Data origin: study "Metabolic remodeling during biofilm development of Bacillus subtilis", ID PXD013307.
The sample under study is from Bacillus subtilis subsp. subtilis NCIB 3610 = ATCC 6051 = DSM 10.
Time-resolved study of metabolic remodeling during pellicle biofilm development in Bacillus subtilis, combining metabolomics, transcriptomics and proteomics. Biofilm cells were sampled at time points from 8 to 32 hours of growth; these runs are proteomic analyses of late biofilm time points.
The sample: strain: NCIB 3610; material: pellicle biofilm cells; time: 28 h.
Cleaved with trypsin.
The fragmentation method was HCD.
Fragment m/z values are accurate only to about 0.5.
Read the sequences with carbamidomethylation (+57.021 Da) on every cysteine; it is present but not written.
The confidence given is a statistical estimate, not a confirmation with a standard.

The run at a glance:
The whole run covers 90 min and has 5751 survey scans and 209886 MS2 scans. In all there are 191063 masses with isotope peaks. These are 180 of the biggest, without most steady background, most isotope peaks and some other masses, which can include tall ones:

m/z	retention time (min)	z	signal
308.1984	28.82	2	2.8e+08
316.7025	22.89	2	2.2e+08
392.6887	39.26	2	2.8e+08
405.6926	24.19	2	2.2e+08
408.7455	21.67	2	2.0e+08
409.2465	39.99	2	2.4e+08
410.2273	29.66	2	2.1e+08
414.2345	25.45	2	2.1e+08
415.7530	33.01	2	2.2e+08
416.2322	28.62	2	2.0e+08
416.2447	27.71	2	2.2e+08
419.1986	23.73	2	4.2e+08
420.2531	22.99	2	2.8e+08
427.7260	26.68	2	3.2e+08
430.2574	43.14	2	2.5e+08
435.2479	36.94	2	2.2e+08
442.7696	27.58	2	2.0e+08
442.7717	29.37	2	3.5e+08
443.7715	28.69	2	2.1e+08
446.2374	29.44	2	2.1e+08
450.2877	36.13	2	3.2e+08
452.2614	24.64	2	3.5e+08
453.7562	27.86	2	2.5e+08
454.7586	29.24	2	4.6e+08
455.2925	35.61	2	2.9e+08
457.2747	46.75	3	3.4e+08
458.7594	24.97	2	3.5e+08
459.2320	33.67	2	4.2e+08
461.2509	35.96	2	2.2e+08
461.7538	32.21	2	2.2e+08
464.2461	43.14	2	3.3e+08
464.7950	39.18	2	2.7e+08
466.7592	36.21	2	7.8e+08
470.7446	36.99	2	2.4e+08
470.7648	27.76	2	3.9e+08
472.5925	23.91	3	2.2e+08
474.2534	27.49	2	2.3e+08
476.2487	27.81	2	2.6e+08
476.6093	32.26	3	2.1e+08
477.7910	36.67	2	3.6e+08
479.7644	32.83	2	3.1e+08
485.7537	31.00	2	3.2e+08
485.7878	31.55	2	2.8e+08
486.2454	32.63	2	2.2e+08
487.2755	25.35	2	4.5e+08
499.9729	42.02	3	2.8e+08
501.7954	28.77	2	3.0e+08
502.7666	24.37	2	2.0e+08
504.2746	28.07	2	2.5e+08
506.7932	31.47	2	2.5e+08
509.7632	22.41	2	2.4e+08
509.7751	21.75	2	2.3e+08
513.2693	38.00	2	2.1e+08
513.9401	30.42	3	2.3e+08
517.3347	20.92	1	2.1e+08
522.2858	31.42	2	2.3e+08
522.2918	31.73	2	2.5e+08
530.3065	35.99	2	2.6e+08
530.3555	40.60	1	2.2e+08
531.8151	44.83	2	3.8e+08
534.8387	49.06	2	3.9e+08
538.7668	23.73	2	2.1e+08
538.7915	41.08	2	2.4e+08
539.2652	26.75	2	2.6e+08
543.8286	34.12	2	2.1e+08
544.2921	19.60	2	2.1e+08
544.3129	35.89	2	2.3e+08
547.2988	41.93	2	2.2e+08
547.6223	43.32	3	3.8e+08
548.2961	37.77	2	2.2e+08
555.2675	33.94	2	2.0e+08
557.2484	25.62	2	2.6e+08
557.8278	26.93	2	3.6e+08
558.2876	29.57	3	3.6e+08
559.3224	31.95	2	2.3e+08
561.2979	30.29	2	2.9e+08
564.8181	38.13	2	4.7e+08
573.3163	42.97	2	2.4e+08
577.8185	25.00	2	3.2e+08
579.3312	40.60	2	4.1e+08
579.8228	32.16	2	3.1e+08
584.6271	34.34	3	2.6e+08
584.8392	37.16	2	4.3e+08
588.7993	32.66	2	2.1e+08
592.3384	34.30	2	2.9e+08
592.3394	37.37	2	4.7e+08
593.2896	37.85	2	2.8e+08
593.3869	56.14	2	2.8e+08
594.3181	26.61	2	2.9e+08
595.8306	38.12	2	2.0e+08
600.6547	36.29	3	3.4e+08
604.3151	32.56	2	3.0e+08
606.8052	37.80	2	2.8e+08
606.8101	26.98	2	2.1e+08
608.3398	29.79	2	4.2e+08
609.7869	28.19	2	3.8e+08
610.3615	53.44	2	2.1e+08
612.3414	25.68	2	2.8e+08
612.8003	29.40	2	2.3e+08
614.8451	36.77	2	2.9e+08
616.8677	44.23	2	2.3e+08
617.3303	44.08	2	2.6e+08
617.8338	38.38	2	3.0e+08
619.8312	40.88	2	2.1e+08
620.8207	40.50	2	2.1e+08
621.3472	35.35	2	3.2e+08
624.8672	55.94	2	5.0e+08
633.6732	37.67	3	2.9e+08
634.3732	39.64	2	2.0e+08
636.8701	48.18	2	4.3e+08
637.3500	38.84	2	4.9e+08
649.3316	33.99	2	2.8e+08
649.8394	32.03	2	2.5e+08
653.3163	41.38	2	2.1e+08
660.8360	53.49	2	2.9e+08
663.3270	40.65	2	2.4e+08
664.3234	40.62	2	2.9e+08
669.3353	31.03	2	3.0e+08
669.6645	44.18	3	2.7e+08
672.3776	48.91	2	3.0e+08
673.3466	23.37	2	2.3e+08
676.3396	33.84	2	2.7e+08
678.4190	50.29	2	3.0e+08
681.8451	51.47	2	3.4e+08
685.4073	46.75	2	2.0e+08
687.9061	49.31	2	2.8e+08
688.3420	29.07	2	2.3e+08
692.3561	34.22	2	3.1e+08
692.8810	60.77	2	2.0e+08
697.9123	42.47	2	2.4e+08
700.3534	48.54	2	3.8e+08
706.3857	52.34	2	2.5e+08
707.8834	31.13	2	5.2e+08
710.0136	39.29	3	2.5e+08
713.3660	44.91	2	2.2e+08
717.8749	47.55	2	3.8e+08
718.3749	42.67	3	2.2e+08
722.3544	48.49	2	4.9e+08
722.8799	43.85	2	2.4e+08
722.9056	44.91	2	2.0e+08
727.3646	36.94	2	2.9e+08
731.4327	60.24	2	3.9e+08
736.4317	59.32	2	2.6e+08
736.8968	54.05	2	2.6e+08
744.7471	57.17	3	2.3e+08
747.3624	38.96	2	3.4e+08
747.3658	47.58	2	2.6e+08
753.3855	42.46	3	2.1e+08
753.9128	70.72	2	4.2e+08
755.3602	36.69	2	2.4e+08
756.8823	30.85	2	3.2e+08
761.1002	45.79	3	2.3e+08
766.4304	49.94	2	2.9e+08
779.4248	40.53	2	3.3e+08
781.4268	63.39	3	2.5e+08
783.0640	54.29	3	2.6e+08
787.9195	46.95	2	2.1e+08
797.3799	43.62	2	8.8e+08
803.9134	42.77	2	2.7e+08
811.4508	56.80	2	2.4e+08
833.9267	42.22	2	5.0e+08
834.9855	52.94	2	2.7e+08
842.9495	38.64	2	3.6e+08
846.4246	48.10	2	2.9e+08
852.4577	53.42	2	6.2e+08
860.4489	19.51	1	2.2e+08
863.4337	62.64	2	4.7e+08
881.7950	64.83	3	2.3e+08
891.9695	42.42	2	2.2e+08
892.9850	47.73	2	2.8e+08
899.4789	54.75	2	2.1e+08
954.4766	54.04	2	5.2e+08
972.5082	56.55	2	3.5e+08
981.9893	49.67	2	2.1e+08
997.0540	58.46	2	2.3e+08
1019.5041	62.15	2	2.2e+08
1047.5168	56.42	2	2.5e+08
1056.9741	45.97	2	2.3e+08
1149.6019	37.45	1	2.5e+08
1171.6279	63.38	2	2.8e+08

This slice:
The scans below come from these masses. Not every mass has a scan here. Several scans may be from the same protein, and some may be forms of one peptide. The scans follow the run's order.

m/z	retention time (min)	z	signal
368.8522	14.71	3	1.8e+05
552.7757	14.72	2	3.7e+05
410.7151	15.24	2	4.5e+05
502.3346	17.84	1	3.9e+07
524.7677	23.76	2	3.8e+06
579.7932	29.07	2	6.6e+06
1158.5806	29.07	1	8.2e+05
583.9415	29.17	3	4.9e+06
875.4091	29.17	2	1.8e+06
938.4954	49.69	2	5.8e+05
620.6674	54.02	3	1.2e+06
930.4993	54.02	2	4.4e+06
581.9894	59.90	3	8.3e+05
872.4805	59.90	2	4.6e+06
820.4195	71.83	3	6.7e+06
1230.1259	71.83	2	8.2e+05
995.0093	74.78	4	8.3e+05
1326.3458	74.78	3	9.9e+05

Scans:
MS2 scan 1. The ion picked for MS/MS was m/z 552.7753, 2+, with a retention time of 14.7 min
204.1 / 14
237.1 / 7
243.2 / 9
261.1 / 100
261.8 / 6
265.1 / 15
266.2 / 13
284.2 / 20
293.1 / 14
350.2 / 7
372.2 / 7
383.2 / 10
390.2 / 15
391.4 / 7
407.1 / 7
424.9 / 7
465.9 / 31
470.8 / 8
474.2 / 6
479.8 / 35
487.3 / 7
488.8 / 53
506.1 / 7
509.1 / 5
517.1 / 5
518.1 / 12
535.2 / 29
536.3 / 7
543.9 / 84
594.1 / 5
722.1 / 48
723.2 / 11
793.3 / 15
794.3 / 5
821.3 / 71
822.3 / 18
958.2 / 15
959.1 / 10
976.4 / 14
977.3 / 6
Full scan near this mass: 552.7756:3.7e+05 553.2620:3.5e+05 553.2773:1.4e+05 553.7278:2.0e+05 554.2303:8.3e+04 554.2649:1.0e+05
Top candidate: AYRDSEVHK, probability 90%
From: Phage integrase (zpaO, S5DPV4)
Peak labels: 543.9: prec-H2O²⁺ | 821.3: b7 | 722.1: b6 | 479.8: b8²⁺ | 284.2: y2 | 822.3: b7 13C | 793.3: a7 | 958.2: b8 | 723.2: b6 13C | 959.1: b8 13C | 383.2: y3 | 506.1: b4 | 517.1: y8²⁺

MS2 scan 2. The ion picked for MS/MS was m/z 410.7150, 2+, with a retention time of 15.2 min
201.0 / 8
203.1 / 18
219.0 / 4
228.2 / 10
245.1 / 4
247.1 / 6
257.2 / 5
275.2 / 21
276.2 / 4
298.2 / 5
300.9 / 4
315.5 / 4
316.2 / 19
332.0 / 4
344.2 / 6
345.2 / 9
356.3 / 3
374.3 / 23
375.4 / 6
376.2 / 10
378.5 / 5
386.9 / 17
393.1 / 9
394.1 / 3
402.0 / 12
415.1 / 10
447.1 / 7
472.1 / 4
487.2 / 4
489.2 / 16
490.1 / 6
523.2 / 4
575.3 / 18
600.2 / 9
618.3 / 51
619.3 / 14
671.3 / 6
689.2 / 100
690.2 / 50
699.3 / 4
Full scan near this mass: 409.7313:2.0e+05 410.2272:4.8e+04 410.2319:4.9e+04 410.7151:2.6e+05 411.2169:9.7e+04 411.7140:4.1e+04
Top candidate: MAEDVKK, probability 99%
From: Phage integrase (zpaO, S5DPV4)
Peak labels: 689.2: y6 | 618.3: y5 | 690.2: y6 13C | 374.3: y3 | 275.2: y2 | 203.1: b2 | 489.2: y4 | 619.3: y5 13C | 402.0: prec-H2O²⁺ | 345.2: y6²⁺ | 447.1: b4 | 490.1: y4 13C | 671.3: y6-H2O | 375.4: y3 13C | 257.2: y2-H2O | 332.0: b3 | 245.1: y4²⁺ | 356.3: y3-H2O

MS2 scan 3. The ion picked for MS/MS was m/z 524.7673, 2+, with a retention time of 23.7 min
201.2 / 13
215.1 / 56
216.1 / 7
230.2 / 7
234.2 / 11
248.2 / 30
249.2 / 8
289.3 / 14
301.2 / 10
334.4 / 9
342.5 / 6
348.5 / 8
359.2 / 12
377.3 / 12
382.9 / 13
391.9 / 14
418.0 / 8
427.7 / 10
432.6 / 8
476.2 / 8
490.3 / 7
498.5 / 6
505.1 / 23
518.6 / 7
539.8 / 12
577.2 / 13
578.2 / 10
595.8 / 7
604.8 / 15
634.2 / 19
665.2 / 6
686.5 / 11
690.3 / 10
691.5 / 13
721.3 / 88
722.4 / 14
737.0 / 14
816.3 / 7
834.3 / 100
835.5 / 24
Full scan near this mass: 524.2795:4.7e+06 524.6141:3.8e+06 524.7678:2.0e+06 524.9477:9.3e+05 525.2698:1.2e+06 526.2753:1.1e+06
Top candidate: TLLSESENR, probability 99%
From: Phage integrase (zpaO, S5DPV4)
Peak labels: 834.3: y7 | 721.3: y6 | 215.1: b2 | 835.5: y7 13C | 505.1: y4 | 634.2: y5 | 722.4: y6 13C | 816.3: y7-H2O

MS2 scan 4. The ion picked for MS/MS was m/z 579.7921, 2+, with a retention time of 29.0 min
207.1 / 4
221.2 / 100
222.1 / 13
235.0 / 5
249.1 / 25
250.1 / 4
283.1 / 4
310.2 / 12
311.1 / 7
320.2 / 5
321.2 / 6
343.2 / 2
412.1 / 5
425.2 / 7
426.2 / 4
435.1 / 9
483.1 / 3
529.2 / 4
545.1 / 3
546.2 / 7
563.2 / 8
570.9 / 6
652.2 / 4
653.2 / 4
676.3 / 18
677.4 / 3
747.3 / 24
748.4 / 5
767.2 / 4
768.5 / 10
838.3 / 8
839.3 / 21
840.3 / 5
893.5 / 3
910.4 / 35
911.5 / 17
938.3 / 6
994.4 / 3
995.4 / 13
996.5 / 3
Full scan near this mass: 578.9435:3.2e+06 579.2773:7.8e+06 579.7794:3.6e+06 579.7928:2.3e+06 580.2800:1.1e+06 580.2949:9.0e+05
Top candidate: TFYALQNSSK, probability 99%
From: Phage integrase (zpaO, S5DPV4)
Peak labels: 221.2: a2 | 910.4: y8 | 249.1: b2 | 747.3: y7 | 676.3: y6 | 911.5: y8 13C | 995.4: b9-NH3 | 435.1: y4 | 838.3: b7 | 563.2: y5 | 546.2: y5-NH3 | 321.2: y3 | 570.9: prec-H2O²⁺ | 748.4: y7 13C | 412.1: b3 | 529.2: y9²⁺ | 996.5: b9-NH3 13C | 994.4: b9-H2O | 677.4: y6 13C | 483.1: b4 | 545.1: y5-H2O

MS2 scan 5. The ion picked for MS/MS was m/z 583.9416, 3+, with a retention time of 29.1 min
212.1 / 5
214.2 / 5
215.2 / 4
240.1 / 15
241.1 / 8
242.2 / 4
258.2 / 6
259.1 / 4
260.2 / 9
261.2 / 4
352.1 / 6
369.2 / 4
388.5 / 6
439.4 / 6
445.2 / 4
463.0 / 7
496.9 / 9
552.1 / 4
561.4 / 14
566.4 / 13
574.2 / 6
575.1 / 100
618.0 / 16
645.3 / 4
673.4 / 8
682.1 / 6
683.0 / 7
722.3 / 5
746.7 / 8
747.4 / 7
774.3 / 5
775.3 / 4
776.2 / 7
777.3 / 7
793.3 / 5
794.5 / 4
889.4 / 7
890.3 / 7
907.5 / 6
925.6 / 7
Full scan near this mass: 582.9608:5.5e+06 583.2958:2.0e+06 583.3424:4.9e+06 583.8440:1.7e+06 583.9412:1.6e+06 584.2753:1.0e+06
Top candidate: EQEELENRPWYEK, probability 99%
From: Phage integrase (zpaO, S5DPV4)
Peak labels: 618.0: y9²⁺ | 240.1: b2-H2O | 561.4: y8²⁺ | 496.9: y7²⁺ | 673.4: y10-H2O²⁺ | 439.4: y3 | 722.3: y5

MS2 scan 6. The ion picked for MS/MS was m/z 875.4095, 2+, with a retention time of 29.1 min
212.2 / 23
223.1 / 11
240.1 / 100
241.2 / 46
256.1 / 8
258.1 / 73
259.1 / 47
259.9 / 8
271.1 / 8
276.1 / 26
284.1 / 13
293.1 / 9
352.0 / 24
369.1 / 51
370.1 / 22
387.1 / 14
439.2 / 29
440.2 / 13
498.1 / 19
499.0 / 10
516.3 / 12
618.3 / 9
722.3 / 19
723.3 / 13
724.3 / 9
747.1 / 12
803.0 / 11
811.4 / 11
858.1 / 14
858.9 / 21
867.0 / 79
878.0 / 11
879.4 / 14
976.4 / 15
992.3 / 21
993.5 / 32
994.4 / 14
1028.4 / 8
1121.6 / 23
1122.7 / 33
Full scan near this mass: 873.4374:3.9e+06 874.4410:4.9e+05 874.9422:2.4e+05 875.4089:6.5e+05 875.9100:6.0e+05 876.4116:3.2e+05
Top candidate: EQEELENRPWYEK, probability 99%
From: Phage integrase (zpaO, S5DPV4)
Peak labels: 240.1: b2-H2O | 258.1: b2 | 369.1: b3-H2O | 439.2: y3 | 276.1: y2 | 1121.6: y8 | 992.3: y7 | 498.1: b4-H2O | 722.3: y5 | 387.1: b3 | 516.3: b4 | 1028.4: b8

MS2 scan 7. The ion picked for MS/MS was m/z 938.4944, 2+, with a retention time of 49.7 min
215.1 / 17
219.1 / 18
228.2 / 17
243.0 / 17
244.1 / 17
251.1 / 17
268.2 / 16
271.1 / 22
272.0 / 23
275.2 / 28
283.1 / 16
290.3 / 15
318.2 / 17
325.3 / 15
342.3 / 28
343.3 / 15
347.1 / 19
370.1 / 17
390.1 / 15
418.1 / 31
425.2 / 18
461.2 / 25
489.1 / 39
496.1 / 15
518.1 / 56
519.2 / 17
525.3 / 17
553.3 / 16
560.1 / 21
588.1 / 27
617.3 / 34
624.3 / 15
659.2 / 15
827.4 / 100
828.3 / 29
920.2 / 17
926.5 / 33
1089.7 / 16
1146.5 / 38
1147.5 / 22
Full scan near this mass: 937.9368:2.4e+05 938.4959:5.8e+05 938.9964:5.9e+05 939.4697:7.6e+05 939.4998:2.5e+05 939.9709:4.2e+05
Top candidate: VAAGAM(ox)AAAGYVPIVGWAGK, probability 99%
From: Phage integrase (zpaO, S5DPV4)
Peak labels: 827.4: y8 | 518.1: y5 | 489.1: a6 | 1146.5: y11 or b13 | 617.3: y6 | 926.5: y9 | 828.3: y8 13C | 275.2: y3 | 588.1: b7 | 461.2: y4 | 271.1: a4 | 370.1: b5 | 519.2: y5 13C | 1089.7: y10 | 659.2: b8

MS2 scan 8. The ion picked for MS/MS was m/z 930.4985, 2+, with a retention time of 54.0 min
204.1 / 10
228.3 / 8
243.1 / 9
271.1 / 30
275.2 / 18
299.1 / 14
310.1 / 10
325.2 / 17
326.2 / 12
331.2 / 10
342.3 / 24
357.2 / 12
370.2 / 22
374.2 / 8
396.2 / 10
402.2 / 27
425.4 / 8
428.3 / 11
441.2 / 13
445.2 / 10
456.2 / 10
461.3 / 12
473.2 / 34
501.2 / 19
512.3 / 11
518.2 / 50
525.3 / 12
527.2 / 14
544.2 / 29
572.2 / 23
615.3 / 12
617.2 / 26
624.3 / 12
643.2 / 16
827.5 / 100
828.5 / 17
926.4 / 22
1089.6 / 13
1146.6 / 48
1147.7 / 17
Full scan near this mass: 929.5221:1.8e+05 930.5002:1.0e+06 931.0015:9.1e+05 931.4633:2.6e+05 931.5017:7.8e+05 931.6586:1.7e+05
Against scan 7, this peptide measures about 15.99 Da lighter. Shared peaks include scan 7's b5, y3, y4, y5, y6, y8, y9 and y10. Shifted by that mass: scan 7's b7 to 572.2, b8 to 643.2.
Top candidate: VAAGAMAAAGYVPIVGWAGK, probability 99%
From: Phage integrase (zpaO, S5DPV4)
Peak labels: 827.5: y8 | 518.2: y5 | 1146.6: y11 | 473.2: a6 | 271.1: a4 | 544.2: a7 | 617.2: y6 | 342.3: a5 | 572.2: b7 | 926.4: y9 | 370.2: b5 | 501.2: b6 | 275.2: y3 | 828.5: y8 13C | 1147.7: y11 13C | 643.2: b8 | 299.1: b4 | 1089.6: y10 | 461.3: y4 | 615.3: a8 | 204.1: y2

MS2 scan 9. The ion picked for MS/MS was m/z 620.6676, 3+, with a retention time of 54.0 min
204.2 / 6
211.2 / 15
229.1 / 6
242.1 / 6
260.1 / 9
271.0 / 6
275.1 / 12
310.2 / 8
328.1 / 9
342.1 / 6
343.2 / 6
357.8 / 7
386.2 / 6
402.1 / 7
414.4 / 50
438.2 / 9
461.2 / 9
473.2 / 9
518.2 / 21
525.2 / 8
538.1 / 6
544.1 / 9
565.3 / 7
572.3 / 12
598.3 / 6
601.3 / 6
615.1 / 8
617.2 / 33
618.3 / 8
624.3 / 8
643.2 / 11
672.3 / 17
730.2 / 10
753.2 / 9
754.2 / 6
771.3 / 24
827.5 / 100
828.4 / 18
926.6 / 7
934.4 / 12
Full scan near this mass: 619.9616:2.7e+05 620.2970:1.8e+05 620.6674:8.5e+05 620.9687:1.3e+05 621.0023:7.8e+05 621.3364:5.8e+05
The same neutral mass as scan 8, in a different charge state and at about the same time. The peaks in common include that scan's b8, y2, y3, y4, y5, y6, y8 and y9.
Top candidate: VAAGAMAAAGYVPIVGWAGK, probability 99%
From: Phage integrase (zpaO, S5DPV4)
Peak labels: 827.5: y8 | 414.4: y8²⁺ | 617.2: y6 | 771.3: b10 | 518.2: y5 | 828.4: y8 13C | 934.4: b11 | 572.3: b7 | 275.1: y3 | 643.2: b8 | 730.2: y7 | 473.2: a6 | 461.2: y4 | 618.3: y6 13C | 926.6: y9 | 242.1: b3 | 386.2: b10²⁺ | 204.2: y2 | 342.1: a5

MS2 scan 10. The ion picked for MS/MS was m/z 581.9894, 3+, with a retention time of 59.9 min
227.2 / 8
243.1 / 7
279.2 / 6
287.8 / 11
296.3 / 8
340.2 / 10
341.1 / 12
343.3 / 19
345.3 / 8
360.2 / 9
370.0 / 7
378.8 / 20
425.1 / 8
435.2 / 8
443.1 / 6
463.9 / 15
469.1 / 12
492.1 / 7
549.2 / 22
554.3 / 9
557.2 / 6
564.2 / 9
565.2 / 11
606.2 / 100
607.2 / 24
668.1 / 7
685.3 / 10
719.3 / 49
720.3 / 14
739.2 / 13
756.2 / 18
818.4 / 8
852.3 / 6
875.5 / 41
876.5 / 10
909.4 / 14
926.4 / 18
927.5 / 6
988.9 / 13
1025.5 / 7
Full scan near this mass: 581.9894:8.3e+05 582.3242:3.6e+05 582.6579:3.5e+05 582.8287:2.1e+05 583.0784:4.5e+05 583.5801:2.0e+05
Top candidate: QNSLNQALGVLGGFGLR, probability 99%
From: Phage integrase (zpaO, S5DPV4)
Peak labels: 606.2: y6 | 719.3: y7 | 875.5: y9 | 607.2: y6 13C | 549.2: y5 | 378.8: b7²⁺ | 343.3: b6²⁺ | 926.4: b9 | 756.2: b7 | 463.9: b9²⁺ | 720.3: y7 13C | 739.2: b7-NH3 | 685.3: b6 | 876.5: y9 13C | 360.2: y7²⁺ | 818.4: y8 | 425.1: b4-H2O | 345.3: y3 | 435.2: b8²⁺ | 243.1: b2 | 668.1: b6-NH3 | 492.1: y4 | 1025.5: b10 | 279.2: b5²⁺ | 443.1: b4 | 852.3: b8-NH3 | 557.2: b5 | 927.5: b9 13C

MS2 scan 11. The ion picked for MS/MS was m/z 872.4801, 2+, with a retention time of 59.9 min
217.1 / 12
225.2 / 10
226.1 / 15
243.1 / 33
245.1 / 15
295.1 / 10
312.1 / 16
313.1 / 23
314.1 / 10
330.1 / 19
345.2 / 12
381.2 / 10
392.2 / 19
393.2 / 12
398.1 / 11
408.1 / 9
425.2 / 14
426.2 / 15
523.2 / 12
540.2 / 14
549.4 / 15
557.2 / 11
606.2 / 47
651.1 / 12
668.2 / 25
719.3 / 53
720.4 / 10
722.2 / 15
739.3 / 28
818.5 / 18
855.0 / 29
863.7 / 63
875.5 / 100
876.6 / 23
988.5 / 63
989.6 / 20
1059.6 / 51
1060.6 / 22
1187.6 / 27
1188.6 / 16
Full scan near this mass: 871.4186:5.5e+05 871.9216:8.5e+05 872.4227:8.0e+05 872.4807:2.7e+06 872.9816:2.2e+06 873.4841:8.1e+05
The same neutral mass as scan 10, in a different charge state and at about the same time. The peaks in common include scan 10's b2, b5, y3, y6, y7, y8 and y9.
Top candidate: QNSLNQALGVLGGFGLR, probability 99%
From: Phage integrase (zpaO, S5DPV4)
Peak labels: 875.5: y9 | 863.7: prec-H2O²⁺ | 988.5: y10 | 719.3: y7 | 1059.6: y11 | 606.2: y6 | 243.1: b2 | 739.3: b7-NH3 | 1187.6: y12 | 668.2: b6-NH3 | 876.6: y9 13C | 313.1: b3-NH3 | 1060.6: y11 13C | 989.6: y10 13C | 330.1: b3 | 818.5: y8 | 312.1: b3-H2O | 1188.6: y12 13C | 226.1: b2-NH3 | 426.2: b4-NH3 | 540.2: b5-NH3 | 425.2: b4-H2O | 345.2: y3 | 557.2: b5 | 225.2: b2-H2O | 720.4: y7 13C

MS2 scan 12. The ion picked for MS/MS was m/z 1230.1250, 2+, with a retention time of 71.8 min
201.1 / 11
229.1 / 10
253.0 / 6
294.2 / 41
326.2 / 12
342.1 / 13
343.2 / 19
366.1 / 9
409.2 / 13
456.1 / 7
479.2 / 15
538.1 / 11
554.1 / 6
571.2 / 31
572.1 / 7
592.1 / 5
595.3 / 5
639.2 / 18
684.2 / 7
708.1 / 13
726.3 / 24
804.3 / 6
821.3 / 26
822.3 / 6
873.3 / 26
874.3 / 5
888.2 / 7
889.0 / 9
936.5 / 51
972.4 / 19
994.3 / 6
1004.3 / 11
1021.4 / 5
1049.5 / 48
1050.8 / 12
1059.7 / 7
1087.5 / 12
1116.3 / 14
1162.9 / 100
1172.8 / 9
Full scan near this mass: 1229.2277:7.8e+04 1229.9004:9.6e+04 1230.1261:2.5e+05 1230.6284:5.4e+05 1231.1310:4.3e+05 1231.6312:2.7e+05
Top candidate: DILNDIHDILPLDVFSTEDFK, probability 99%
From: Phage integrase (zpaO, S5DPV4)
Peak labels: 936.5: b8 | 1049.5: b9 | 294.2: y2 | 571.2: b5 | 873.3: y7 | 821.3: b7 | 726.3: y6 | 972.4: y8 | 639.2: y5 | 1116.3: y19²⁺ | 342.1: b3 | 409.2: y3 | 1087.5: y9 | 201.1: a2 | 538.1: y4 | 229.1: b2 | 1172.8: y20²⁺ | 572.1: b5 13C | 456.1: b4 | 684.2: b6 | 1059.7: y18²⁺ | 822.3: b7 13C | 804.3: b7-NH3 | 554.1: b5-NH3 | 1021.4: a9 | 874.3: y7 13C

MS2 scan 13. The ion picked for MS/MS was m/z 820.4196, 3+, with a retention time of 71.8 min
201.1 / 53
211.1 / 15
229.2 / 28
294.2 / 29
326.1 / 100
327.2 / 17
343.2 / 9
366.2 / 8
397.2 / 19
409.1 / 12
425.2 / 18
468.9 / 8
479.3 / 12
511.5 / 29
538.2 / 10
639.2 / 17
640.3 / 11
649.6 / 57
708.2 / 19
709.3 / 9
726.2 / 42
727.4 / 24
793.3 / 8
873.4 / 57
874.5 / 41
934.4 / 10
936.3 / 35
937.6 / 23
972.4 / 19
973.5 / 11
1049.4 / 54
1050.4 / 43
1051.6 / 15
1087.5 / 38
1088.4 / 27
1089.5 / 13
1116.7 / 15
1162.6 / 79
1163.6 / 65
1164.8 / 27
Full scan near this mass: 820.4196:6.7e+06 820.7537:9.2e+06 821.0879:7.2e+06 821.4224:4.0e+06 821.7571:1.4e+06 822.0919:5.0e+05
The same neutral mass as scan 12, at another charge and at about the same time. The peaks in common include scan 12's y2, y3, y4, y5, y6, y7, y8 and y9.
Top candidate: DILNDIHDILPLDVFSTEDFK, probability 99%
From: Phage integrase (zpaO, S5DPV4)
Peak labels: 1162.6: b10 | 1163.6: b10 13C | 873.4: y7 | 649.6: y11²⁺ | 1049.4: b9 | 201.1: a2 | 1050.4: b9 13C | 726.2: y6 | 874.5: y7 13C | 1087.5: y9 | 936.3: b8 | 294.2: y2 | 229.2: b2 | 1088.4: y9 13C | 727.4: y6 13C | 708.2: y6-H2O | 972.4: y8 | 639.2: y5 | 211.1: b2-H2O | 409.1: y3 | 973.5: y8 13C | 538.2: y4 | 709.3: y6-H2O 13C | 468.9: b8²⁺

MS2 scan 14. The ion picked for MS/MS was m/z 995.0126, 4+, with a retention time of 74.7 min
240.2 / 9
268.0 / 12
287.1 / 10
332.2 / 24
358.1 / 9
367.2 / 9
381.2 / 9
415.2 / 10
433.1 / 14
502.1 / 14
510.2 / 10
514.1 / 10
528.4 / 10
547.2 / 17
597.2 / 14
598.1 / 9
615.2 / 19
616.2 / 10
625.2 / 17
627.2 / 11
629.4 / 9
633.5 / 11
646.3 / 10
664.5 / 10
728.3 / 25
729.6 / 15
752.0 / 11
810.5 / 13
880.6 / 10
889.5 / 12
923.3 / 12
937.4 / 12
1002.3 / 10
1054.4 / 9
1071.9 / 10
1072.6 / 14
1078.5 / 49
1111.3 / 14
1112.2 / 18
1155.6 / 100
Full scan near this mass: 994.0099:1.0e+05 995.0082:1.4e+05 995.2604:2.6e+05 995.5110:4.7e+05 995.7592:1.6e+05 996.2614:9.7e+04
Top candidate: IAFLTSIPGILEDANLSDAYIEESFLEHELVNANTK, probability 90%
From: Phage integrase (zpaO, S5DPV4)
Peak labels: 332.2: b3 | 547.2: y5 | 433.1: y4 | 633.5: b6 | 880.6: y15²⁺ | 646.3: y6 | 415.2: y4-H2O | 528.4: b5-H2O | 1054.4: y18²⁺

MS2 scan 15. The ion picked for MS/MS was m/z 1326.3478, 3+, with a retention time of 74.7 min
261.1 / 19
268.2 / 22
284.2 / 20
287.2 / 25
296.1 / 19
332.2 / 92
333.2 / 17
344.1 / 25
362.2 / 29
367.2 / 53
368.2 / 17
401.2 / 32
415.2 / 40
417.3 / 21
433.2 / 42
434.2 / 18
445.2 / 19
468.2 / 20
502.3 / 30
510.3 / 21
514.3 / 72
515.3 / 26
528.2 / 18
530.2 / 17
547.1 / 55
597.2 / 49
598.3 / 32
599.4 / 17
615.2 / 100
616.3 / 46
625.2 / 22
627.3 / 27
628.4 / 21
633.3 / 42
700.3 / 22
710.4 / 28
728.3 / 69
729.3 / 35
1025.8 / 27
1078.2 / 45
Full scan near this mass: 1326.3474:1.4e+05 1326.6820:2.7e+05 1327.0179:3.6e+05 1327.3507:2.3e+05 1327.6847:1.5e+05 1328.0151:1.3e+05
The same neutral mass as scan 14, in a different charge state and at about the same time. Shared peaks include that scan's b3, b6, y4 and y5.
Top candidate: IAFLTSIPGILEDANLSDAYIEESFLEHELVNANTK, probability 60%
From: Phage integrase (zpaO, S5DPV4), if the peptide is right
Peak labels: 332.2: b3 | 547.1: y5 | 1078.2: y29³⁺ | 433.2: y4 | 633.3: b6 | 362.2: y3 | 344.1: y3-H2O | 417.3: a4 | 445.2: b4 | 530.2: y5-NH3

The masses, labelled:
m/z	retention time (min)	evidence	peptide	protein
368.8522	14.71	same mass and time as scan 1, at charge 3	AYRDSEVHK	zpaO
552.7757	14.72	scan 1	AYRDSEVHK	zpaO
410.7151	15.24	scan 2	MAEDVKK	zpaO
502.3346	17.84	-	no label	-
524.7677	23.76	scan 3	TLLSESENR	zpaO
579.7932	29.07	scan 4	TFYALQNSSK	zpaO
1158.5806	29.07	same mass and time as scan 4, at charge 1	TFYALQNSSK	zpaO
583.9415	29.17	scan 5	EQEELENRPWYEK	zpaO
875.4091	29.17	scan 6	EQEELENRPWYEK	zpaO
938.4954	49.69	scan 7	VAAGAM(ox)AAAGYVPIVGWAGK	zpaO
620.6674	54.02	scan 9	VAAGAMAAAGYVPIVGWAGK	zpaO
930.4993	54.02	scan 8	VAAGAMAAAGYVPIVGWAGK	zpaO
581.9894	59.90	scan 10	QNSLNQALGVLGGFGLR	zpaO
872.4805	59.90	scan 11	QNSLNQALGVLGGFGLR	zpaO
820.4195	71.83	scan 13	DILNDIHDILPLDVFSTEDFK	zpaO
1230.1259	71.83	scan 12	DILNDIHDILPLDVFSTEDFK	zpaO
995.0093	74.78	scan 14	IAFLTSIPGILEDANLSDAYIEESFLEHELVNANTK	zpaO
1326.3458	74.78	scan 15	IAFLTSIPGILEDANLSDAYIEESFLEHELVNANTK (uncertain)	zpaO, if the peptide is right

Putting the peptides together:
- Scans 1, 2, 3, 4, 5, 6, 7, 8, 9, 10, 11, 12, 13 and 14: 9 peptides of Phage integrase (zpaO, S5DPV4). These scans cover residues 8-16, 75-110, 124-144, 208-223, 244-256, 295-314, 344-353 and 384-400 of its 539 residues. Scan 15 may belong here too.